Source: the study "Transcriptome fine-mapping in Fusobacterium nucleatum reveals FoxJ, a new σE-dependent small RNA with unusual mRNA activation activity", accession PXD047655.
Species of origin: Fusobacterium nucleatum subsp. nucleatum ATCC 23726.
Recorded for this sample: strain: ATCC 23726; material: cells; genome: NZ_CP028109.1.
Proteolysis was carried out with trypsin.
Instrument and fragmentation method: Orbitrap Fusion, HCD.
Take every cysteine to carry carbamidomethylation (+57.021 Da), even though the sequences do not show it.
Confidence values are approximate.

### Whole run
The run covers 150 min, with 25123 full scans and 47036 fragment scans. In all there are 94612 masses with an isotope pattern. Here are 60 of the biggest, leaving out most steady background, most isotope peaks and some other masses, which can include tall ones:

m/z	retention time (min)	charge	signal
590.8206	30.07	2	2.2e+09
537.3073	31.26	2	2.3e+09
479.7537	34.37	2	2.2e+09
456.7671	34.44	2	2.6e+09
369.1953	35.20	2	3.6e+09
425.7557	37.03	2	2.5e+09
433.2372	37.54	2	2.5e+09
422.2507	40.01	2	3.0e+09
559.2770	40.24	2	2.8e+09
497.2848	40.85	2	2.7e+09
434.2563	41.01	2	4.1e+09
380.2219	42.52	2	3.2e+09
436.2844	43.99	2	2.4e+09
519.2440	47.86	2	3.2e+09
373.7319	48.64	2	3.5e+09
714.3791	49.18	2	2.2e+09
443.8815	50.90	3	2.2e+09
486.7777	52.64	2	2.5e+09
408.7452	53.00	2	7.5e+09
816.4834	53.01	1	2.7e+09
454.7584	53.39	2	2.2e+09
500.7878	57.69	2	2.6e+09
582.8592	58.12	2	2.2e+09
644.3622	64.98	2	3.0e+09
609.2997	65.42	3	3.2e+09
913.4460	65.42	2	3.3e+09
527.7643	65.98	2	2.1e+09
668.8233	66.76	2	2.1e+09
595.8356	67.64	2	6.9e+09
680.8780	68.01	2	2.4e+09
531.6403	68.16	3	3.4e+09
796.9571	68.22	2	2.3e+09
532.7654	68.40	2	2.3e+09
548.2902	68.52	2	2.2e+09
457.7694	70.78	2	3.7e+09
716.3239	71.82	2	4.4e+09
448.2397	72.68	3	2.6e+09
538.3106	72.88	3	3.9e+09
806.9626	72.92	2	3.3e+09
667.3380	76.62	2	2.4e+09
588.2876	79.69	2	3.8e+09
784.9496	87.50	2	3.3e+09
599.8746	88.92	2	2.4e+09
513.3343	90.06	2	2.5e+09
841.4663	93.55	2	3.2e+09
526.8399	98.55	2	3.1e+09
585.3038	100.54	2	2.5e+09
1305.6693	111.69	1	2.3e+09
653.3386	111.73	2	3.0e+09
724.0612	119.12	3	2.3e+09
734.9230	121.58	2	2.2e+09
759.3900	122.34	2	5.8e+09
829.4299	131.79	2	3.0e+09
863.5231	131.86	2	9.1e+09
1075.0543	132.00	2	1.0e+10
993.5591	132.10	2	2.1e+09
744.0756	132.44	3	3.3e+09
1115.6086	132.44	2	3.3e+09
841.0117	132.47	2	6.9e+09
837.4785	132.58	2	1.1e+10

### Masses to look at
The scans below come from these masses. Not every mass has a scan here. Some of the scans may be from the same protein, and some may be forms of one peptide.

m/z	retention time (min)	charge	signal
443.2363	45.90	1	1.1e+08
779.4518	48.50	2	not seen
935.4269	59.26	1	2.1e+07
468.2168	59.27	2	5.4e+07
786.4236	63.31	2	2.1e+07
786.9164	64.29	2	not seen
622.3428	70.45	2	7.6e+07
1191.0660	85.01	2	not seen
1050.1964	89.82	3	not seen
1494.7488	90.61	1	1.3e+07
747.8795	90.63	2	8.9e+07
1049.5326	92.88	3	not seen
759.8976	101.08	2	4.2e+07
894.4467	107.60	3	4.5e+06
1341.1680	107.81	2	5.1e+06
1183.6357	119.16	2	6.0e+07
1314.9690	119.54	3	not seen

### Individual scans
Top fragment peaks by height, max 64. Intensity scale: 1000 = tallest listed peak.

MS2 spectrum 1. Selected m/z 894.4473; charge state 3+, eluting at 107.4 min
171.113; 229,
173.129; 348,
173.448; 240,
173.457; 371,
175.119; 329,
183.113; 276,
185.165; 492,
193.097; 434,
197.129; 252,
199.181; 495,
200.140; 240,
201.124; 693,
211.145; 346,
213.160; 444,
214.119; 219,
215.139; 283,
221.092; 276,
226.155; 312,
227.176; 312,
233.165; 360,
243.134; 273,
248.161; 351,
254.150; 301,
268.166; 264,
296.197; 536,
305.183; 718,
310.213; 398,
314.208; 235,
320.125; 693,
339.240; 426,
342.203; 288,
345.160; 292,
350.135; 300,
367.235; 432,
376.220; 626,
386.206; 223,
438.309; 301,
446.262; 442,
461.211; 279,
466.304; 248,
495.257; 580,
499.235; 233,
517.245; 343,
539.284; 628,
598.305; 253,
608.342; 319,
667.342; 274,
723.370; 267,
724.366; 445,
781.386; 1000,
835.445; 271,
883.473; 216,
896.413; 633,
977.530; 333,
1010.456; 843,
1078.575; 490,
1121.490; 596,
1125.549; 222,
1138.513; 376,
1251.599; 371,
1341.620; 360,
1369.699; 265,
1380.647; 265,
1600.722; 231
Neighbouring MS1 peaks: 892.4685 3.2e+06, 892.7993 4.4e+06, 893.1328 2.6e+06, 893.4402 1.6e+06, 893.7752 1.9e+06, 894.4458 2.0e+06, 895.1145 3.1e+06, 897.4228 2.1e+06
Possible identities:
* ATVNMVGPLVVGYEIQNDGGGAYAGTK (confident, 99%)
Protein: Autotransporter domain-containing protein (C7Y58_02630, A0ABN5J2N5)
Ion assignments:
248.161,y2
254.150,b3-18
268.166,GPL internal
305.183,y3
310.213,PLV internal
345.160,VNM internal
350.135,GYE internal
367.235,VGPL internal
376.220,y4
386.206,b4
466.304,PLVVG internal
499.235,b5-18
517.245,b5
539.284,y5
598.305,b6-18
667.342,y7
724.366,y8
781.386,y9
883.473,b9
896.413,y10
1010.456,y11
1121.490,y12-17
1138.513,y12
1251.599,y13
1380.647,y14
1600.722,y16

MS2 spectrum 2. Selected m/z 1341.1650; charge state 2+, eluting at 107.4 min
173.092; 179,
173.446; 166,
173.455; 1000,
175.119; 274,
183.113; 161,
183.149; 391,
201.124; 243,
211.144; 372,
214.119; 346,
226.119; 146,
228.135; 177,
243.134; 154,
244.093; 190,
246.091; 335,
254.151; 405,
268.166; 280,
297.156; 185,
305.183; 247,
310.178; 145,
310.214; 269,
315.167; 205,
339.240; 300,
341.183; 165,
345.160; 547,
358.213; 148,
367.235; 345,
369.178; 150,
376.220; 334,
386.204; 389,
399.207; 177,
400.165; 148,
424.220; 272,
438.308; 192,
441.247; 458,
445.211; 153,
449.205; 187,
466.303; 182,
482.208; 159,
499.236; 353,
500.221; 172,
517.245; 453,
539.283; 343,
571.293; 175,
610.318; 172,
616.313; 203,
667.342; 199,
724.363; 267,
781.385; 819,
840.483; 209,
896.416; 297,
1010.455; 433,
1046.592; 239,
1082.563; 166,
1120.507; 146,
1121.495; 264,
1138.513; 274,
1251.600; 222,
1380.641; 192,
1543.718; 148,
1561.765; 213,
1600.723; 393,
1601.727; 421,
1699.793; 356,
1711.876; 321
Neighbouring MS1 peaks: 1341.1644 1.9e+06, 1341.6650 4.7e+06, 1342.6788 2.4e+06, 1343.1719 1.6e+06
Same neutral mass as scan 1, at another charge and at about the same time. Recurring here: scan 1's y8, y9, y10, y11, y12, y13, y14 and y16.
Possible identities:
* ATVNMVGPLVVGYEIQNDGGGAYAGTK (confident, 99%)
Protein: Autotransporter domain-containing protein (C7Y58_02630, A0ABN5J2N5)
Ion assignments:
173.092,b2
183.113,TV-18 internal
183.149,PL-28 internal
201.124,TV internal
211.144,PL internal
214.119,VN internal
243.134,EI internal
246.091,NM internal
254.151,b3-18
268.166,GPL internal
297.156,TVN-18 internal
305.183,y3
310.214,PLV internal
315.167,TVN internal
345.160,VNM internal
358.213,y4-18
367.235,VGPL internal
369.178,b4-17
376.220,y4
386.204,b4
449.205,VGYE internal
466.303,PLVVG internal
499.236,b5-18
500.221,b5-17
517.245,b5
539.283,y5
610.318,y6
616.313,b6
667.342,y7
724.363,y8
781.385,y9
896.416,y10
1010.455,y11
1120.507,y12-18
1121.495,y12-17
1138.513,y12
1251.600,y13
1380.641,y14
1543.718,y15
1600.723,y16
1601.727,y16 isotope
1699.793,y17

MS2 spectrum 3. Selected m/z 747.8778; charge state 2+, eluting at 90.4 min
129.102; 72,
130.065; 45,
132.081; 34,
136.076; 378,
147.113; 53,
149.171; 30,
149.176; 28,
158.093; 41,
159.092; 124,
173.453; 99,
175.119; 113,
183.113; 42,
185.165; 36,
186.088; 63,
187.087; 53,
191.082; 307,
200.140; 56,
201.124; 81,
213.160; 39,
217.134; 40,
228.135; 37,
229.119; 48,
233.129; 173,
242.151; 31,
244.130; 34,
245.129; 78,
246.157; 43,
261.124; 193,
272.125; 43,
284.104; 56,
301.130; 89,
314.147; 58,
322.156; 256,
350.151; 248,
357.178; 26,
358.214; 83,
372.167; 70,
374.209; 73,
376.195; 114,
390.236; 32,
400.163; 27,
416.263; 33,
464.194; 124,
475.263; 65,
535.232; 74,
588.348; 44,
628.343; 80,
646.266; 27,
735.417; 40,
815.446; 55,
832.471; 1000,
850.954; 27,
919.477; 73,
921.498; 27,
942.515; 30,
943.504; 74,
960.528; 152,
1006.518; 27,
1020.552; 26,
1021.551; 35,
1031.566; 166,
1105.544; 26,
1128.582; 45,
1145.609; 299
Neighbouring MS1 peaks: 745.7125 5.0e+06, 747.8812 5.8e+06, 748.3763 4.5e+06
Possible identities:
* YWNAQPFLVGGSR (confident, 99%)
Protein: Autotransporter domain-containing protein (C7Y58_02630, A0ABN5J2N5)
Ion assignments:
136.076,Imm-Y
158.093,y1-17
159.092,Imm-W
175.119,y1
185.165,LV-28 internal
186.088,NA internal
213.160,LV internal
217.134,PF-28 internal
245.129,PF internal
301.130,WN internal
314.147,NAQ internal
322.156,a2
350.151,b2
358.214,PFL internal
372.167,WNA internal
376.195,y4
464.194,b3
475.263,y5
535.232,b4
588.348,y6
646.266,b5-17
735.417,y7
815.446,y8-17
832.471,y8
942.515,y9-18
943.504,y9-17
960.528,y9
1031.566,y10
1128.582,y11-17
1145.609,y11

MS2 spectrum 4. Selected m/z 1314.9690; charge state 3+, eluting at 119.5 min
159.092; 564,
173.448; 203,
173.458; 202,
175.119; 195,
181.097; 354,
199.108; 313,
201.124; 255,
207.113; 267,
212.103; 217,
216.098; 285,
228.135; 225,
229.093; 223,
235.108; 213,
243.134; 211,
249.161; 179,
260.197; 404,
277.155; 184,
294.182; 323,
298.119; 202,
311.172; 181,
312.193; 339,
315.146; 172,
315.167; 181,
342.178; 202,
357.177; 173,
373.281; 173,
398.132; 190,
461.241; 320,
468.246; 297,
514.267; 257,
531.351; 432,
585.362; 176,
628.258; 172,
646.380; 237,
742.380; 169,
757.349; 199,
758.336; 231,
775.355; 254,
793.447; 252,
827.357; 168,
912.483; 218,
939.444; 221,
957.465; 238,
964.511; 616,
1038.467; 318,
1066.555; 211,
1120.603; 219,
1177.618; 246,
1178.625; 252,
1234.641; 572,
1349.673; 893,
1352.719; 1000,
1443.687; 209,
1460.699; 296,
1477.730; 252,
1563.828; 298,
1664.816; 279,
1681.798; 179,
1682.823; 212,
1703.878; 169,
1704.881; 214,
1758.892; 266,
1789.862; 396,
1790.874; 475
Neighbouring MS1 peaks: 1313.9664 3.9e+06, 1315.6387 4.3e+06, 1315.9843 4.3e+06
Possible identities:
* SINTSGNTSIGDSELGSPTIIYAWQN[Deamidated]GGGVGNFDSALLK with an M+1 precursor (probable, 90%)
Protein: Autotransporter domain-containing protein (C7Y58_02630, A0ABN5J2N5)
Ion assignments:
159.092,Imm-W
201.124,b2
260.197,y2
294.182,PTI-18 internal
312.193,PTI internal
315.167,b3
373.281,y3
531.351,y5
646.380,y6
757.349,b8-18
758.336,b8-17
775.355,b8
793.447,y7
957.465,b10-18
964.511,y9
1120.603,y11
1177.618,y12
1178.625,y12 isotope
1234.641,y13
1349.673,y14
1460.699,y15-17
1477.730,y15
1682.823,y33-18^2+

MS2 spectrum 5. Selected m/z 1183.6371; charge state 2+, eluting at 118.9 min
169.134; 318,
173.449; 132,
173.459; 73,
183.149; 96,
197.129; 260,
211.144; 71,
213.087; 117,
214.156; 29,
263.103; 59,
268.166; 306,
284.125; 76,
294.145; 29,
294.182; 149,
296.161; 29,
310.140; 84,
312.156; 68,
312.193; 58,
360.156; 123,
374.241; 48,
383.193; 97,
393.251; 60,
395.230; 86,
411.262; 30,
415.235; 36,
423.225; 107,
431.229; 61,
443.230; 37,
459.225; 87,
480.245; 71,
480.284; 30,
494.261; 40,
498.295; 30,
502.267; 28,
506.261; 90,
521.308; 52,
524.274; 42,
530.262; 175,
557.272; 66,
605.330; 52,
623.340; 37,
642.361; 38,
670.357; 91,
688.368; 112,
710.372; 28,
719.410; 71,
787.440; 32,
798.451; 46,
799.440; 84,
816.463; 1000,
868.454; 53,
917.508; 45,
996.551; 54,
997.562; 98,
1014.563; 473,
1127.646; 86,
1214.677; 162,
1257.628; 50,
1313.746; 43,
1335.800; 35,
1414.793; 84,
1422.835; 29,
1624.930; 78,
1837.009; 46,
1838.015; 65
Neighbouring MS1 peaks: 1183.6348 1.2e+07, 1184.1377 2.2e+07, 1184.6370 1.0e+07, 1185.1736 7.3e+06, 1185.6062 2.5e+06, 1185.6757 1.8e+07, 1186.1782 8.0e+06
Possible identities:
* FDPVAPDPITVSLPTPPTFNIK (confident, 99%)
Protein: Autotransporter domain-containing protein (C7Y58_02630, A0ABN5J2N5)
Ion assignments:
169.134,PV-28 internal
183.149,PI-28 internal
197.129,PV internal
211.144,PI internal
213.087,DP internal
263.103,b2
268.166,PVA internal
284.125,APD internal
294.182,PIT-18 internal
296.161,PTP internal
310.140,PDP internal
312.156,DPV internal
312.193,PIT internal
360.156,b3
374.241,y3
383.193,DPVA internal
411.262,PITV internal
423.225,PDPI internal
431.229,a4
443.230,PPTF internal
459.225,b4
480.245,PVAPD internal
494.261,PTPPT internal
498.295,PITVS internal
502.267,a5
521.308,y4
524.274,PDPIT internal
530.262,b5
557.272,PPTFN internal
605.330,y5-17
623.340,PDPITV internal
670.357,PPTFNI internal
719.410,y6
798.451,y7-18
799.440,y7-17
816.463,y7
917.508,y8
996.551,y9-18
1014.563,y9
1127.646,y10
1214.677,y11
1313.746,y12
1414.793,y13
1624.930,y15
1837.009,y17
1838.015,y17 isotope

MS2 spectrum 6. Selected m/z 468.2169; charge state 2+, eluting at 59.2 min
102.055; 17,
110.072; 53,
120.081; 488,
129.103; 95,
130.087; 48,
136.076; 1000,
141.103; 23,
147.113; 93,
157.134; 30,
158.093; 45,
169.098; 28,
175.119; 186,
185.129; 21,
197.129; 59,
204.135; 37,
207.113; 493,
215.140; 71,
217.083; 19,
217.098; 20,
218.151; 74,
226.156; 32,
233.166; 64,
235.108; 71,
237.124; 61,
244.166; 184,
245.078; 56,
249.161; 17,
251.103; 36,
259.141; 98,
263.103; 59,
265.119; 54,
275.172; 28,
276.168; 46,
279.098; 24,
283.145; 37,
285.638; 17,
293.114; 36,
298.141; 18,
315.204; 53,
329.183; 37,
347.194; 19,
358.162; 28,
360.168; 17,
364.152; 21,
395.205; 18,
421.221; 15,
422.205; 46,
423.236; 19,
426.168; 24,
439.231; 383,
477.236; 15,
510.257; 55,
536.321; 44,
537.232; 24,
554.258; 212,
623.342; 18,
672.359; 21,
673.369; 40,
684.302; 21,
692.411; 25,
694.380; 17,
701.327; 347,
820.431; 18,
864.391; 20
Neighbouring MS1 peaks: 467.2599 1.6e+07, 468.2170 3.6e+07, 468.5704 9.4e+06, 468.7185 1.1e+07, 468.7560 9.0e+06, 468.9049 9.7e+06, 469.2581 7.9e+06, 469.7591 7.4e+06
Possible identities:
* AYFDYTR (confident, 99%)
Protein: Autotransporter domain-containing protein (C7Y58_02630, A0ABN5J2N5)
Ion assignments:
120.081,Imm-F
136.076,Imm-Y
158.093,y1-17
175.119,y1
207.113,a2
217.098,b2-18
235.108,b2
237.124,YT-28 internal
251.103,DY-28 internal
259.141,y2-17
263.103,FD internal
265.119,YT internal
276.168,y2
279.098,DY internal
421.221,y3-18
422.205,y3-17
426.168,YFD internal
439.231,y3
537.232,y4-17
554.258,y4
684.302,y5-17
701.327,y5
864.391,y6
Likely also present: ELALYEAK (2+), giving y1 147.113, y2 218.151, y3 347.194, y4 510.257, y5 623.342, y6 694.380

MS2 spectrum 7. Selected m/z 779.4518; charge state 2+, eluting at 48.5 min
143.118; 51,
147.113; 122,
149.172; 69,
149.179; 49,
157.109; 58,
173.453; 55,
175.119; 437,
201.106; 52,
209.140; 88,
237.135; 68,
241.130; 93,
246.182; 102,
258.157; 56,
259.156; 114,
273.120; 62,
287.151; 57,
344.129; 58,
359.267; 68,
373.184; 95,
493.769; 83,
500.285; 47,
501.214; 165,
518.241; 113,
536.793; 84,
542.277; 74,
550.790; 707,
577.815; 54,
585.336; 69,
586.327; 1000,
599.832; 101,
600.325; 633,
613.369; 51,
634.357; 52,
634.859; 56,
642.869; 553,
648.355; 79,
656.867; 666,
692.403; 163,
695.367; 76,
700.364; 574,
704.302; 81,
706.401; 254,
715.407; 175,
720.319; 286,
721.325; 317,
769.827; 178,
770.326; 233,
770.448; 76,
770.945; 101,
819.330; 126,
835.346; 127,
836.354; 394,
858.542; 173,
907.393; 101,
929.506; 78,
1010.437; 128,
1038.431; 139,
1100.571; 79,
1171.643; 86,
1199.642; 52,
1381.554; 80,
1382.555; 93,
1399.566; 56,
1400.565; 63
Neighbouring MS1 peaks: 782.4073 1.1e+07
Possible identities:
* TRDIVDSK[Methyl]GNVLVK (probable, 85%)
Protein: Autotransporter domain-containing protein (C7Y58_02630, A0ABN5J2N5)
Ion assignments:
147.113,y1
241.130,b2-17
246.182,y2
258.157,b2
359.267,y3
373.184,b3
493.769,b9^2+
542.277,b10-17^2+
550.790,b10^2+
585.336,b5
600.325,b11^2+
648.355,b12-17^2+
656.867,b12^2+
700.364,b6
706.401,b13^2+
770.448,precursor-18^2+
770.945,precursor-17^2+
858.542,y8
929.506,b8
1100.571,b10
1171.643,a11
1199.642,b11

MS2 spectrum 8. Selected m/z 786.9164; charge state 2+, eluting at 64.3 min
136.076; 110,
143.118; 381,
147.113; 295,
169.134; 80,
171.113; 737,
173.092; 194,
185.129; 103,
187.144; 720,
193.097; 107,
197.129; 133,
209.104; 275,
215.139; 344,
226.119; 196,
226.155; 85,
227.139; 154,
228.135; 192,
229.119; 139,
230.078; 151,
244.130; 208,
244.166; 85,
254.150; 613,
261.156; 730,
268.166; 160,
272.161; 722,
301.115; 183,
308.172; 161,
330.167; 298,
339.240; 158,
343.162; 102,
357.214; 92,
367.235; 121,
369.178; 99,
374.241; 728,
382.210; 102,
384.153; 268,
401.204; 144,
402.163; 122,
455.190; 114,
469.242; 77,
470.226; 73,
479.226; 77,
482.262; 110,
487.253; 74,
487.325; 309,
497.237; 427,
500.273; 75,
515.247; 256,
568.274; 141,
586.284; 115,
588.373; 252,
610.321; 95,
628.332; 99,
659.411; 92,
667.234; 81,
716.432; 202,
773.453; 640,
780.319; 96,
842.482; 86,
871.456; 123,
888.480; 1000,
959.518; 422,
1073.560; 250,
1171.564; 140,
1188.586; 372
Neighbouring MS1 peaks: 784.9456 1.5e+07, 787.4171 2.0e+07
Possible identities:
* VATLDNAN[Deamidated]GGATILNK (confident, 99%)
Protein: Autotransporter domain-containing protein (C7Y58_02630, A0ABN5J2N5)
Ion assignments:
143.118,a2
147.113,y1
171.113,b2
173.092,AT internal
187.144,TL-28 internal
197.129,TL-18 internal
215.139,TL internal
228.135,LN internal
229.119,LD internal
230.078,DN internal
244.130,y2-17
244.166,a3
254.150,b3-18
261.156,y2
272.161,b3
301.115,DNA internal
330.167,TLD internal
343.162,LDN internal
357.214,y3-17
367.235,b4-18
374.241,y3
401.204,ATLD internal
482.262,b5-18
487.325,y4
500.273,b5
586.284,y12-17^2+
588.373,y5
659.411,y6
716.432,y7
773.453,y8
871.456,y9-17
888.480,y9
959.518,y10
1073.560,y11
1171.564,y12-17
1188.586,y12

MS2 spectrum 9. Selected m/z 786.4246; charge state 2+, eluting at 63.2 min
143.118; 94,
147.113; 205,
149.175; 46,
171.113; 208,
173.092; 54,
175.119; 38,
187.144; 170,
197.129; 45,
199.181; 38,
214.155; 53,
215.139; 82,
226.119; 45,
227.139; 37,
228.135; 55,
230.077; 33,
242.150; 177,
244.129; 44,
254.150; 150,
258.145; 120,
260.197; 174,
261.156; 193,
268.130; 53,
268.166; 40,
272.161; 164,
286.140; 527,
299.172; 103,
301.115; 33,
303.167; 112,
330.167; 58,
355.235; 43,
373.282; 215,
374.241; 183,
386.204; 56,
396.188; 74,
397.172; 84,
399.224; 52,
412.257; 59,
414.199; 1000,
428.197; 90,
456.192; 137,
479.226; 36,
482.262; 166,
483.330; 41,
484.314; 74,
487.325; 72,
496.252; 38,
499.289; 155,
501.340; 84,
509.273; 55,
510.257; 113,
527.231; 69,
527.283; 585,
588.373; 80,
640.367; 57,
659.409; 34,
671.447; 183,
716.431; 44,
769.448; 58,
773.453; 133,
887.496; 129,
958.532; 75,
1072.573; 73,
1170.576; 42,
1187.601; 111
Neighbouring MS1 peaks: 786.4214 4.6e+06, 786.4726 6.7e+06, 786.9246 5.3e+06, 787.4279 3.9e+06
Compared with scan 8, the neutral mass is about 0.98 Da lighter. Recurring here: scan 8's y1, y2, y3, y4, y5, y6, y7 and y8. Shifted by that mass: that scan's y9 to 887.496, y10 to 958.532, y11 to 1072.573, y12 to 1187.601.
Possible identities:
* VATLDNANGGATILNK (confident, 99%)
Protein: Autotransporter domain-containing protein (C7Y58_02630, A0ABN5J2N5)
Ion assignments:
143.118,a2
147.113,y1
171.113,b2
244.129,y2-17
254.150,b3-18
261.156,y2
272.161,b3
301.115,DNA internal
330.167,TLD internal
374.241,y3
414.199,LDNA internal
482.262,b5-18
487.325,y4
588.373,y5
659.409,y6
716.431,y7
773.453,y8
887.496,y9
958.532,y10
1072.573,y11
1170.576,y12-17
1187.601,y12

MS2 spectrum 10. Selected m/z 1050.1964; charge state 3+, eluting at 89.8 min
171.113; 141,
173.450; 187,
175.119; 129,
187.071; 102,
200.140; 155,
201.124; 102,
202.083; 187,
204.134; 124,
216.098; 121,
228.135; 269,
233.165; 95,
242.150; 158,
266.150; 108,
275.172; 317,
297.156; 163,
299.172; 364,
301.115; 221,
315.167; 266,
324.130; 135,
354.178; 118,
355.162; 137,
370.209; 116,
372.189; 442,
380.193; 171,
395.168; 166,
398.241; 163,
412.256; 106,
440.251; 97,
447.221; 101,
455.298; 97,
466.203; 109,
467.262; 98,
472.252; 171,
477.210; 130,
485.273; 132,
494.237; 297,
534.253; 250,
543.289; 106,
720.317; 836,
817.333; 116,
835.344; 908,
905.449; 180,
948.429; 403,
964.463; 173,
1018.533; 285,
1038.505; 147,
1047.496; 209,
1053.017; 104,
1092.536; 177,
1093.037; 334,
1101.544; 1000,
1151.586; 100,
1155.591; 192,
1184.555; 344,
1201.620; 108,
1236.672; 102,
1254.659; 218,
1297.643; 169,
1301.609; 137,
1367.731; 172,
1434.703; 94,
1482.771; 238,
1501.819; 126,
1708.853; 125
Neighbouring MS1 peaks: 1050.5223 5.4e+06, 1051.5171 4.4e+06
Possible identities:
* NSIGIQVYAPPANNPNTVIHVIN[Deamidated]GESGDGAK with an M+1 precursor (probable, 90%)
Protein: Autotransporter domain-containing protein (C7Y58_02630, A0ABN5J2N5)
Ion assignments:
171.113,IG internal
187.071,GE internal
200.140,y2-18
201.124,y2-17
202.083,b2
216.098,NT internal
228.135,QV internal
242.150,IQ internal
266.150,APP internal
275.172,y3
297.156,b3-18
299.172,GIQ internal
301.115,GDGA internal
315.167,b3
354.178,b4-18
355.162,b4-17
372.189,b4
380.193,PPAN internal
398.241,GIQV internal
412.256,IGIQ internal
447.221,y5
466.203,y10-17^2+
467.262,b5-18
485.273,b5
494.237,PPANN internal
534.253,y6
720.317,y8
817.333,y9-18
835.344,y9
948.429,y10
1047.496,y11
1053.017,y21^2+
1092.536,y22-18^2+
1093.037,y22-17^2+
1101.544,y22^2+
1184.555,y12
1297.643,y13
1708.853,y17

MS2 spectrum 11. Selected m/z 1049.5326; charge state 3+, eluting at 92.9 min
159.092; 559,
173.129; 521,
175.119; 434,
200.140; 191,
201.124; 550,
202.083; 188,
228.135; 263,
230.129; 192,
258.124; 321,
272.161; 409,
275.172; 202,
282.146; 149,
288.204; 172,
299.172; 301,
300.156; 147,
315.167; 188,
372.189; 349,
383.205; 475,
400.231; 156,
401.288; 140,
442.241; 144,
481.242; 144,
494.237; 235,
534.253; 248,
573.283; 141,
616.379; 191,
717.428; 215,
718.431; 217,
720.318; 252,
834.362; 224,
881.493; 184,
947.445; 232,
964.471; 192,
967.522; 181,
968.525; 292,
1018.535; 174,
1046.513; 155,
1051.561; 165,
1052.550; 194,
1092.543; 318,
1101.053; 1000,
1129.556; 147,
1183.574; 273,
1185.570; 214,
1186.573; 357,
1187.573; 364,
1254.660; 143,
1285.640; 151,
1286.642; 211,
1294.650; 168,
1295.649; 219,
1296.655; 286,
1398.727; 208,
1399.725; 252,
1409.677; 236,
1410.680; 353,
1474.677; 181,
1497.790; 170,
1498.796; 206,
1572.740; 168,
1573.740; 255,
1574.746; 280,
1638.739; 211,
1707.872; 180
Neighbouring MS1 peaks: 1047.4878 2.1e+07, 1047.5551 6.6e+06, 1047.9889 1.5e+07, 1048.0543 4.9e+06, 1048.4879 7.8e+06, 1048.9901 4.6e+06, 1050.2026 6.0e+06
Possible identities:
* NSIGIQVYAPPANNPNTVIHVINGESGDGAK (probable, 90%)
Protein: Autotransporter domain-containing protein (C7Y58_02630, A0ABN5J2N5)
Ion assignments:
200.140,y2-18
201.124,y2-17
202.083,b2
275.172,y3
299.172,GIQ internal
315.167,b3
372.189,b4
494.237,PPANN internal
534.253,y6
720.318,y8
834.362,y9
947.445,y10
1046.513,y11
1092.543,y22-17^2+
1101.053,y22^2+
1183.574,y12
1296.655,y13
1707.872,y17

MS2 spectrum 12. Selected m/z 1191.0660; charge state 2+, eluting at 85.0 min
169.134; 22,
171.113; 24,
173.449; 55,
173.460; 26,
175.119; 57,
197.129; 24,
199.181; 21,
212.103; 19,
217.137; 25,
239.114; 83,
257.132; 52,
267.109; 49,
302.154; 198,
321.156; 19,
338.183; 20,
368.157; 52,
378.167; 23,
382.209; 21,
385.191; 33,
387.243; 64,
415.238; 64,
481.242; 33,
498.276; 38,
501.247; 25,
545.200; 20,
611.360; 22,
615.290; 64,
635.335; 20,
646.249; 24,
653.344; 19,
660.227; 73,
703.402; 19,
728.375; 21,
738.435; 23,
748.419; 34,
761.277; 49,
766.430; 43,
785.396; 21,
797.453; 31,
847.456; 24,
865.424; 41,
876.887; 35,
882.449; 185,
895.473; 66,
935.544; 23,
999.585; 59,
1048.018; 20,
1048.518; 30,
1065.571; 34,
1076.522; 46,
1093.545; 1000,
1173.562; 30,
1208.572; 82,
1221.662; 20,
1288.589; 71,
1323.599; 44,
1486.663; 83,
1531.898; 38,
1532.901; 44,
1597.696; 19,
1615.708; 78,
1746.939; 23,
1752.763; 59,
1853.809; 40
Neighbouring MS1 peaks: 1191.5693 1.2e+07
Possible identities:
* IGMILTHEYDDPNPGINYYR (confident, 99%)
Protein: Autotransporter domain-containing protein (C7Y58_02630, A0ABN5J2N5)
Ion assignments:
171.113,b2
175.119,y1
212.103,PN internal
239.114,TH internal
267.109,HE internal
302.154,b3
321.156,y2-17
338.183,y2
368.157,THE internal
382.209,NPGI internal
387.243,a4
415.238,b4
481.242,LTHE internal
501.247,y3
545.200,HEYD internal
611.360,b6-18
615.290,y4
728.375,y5
738.435,a7
748.419,b7-18
766.430,b7
785.396,y6
865.424,y7-17
876.887,y14^2+
882.449,y7
895.473,b8
1076.522,y9-17
1093.545,y9
1173.562,b10
1208.572,y10
1288.589,b11
1323.599,y11
1486.663,y12
1597.696,y13-18
1615.708,y13
1752.763,y14
1853.809,y15

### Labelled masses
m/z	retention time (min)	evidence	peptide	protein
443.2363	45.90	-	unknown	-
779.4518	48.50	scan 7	TRDIVDSK[Methyl]GNVLVK	Autotransporter domain-containing protein (A0ABN5J2N5)
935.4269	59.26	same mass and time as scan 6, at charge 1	AYFDYTR	Autotransporter domain-containing protein (A0ABN5J2N5)
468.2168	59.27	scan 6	AYFDYTR	Autotransporter domain-containing protein (A0ABN5J2N5)
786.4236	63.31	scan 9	VATLDNANGGATILNK	Autotransporter domain-containing protein (A0ABN5J2N5)
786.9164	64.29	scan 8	VATLDNAN[Deamidated]GGATILNK	Autotransporter domain-containing protein (A0ABN5J2N5)
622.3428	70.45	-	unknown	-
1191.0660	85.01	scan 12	IGMILTHEYDDPNPGINYYR	Autotransporter domain-containing protein (A0ABN5J2N5)
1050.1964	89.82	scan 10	NSIGIQVYAPPANNPNTVIHVIN[Deamidated]GESGDGAK with an M+1 precursor	Autotransporter domain-containing protein (A0ABN5J2N5)
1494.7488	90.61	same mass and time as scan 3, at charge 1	YWNAQPFLVGGSR	Autotransporter domain-containing protein (A0ABN5J2N5)
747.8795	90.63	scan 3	YWNAQPFLVGGSR	Autotransporter domain-containing protein (A0ABN5J2N5)
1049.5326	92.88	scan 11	NSIGIQVYAPPANNPNTVIHVINGESGDGAK	Autotransporter domain-containing protein (A0ABN5J2N5)
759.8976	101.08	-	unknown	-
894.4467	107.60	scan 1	ATVNMVGPLVVGYEIQNDGGGAYAGTK	Autotransporter domain-containing protein (A0ABN5J2N5)
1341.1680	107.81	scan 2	ATVNMVGPLVVGYEIQNDGGGAYAGTK	Autotransporter domain-containing protein (A0ABN5J2N5)
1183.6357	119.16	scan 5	FDPVAPDPITVSLPTPPTFNIK	Autotransporter domain-containing protein (A0ABN5J2N5)
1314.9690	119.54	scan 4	SINTSGNTSIGDSELGSPTIIYAWQN[Deamidated]GGGVGNFDSALLK with an M+1 precursor	Autotransporter domain-containing protein (A0ABN5J2N5)

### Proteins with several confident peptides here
- Scans 1, 2, 3, 4, 5, 6, 7, 8, 9, 10, 11 and 12: 9 peptides of Autotransporter domain-containing protein (C7Y58_02630, A0ABN5J2N5). These scans cover residues 255-276, 303-348, 389-444, 504-517, 525-544 and 557-587 of its 2429 residues.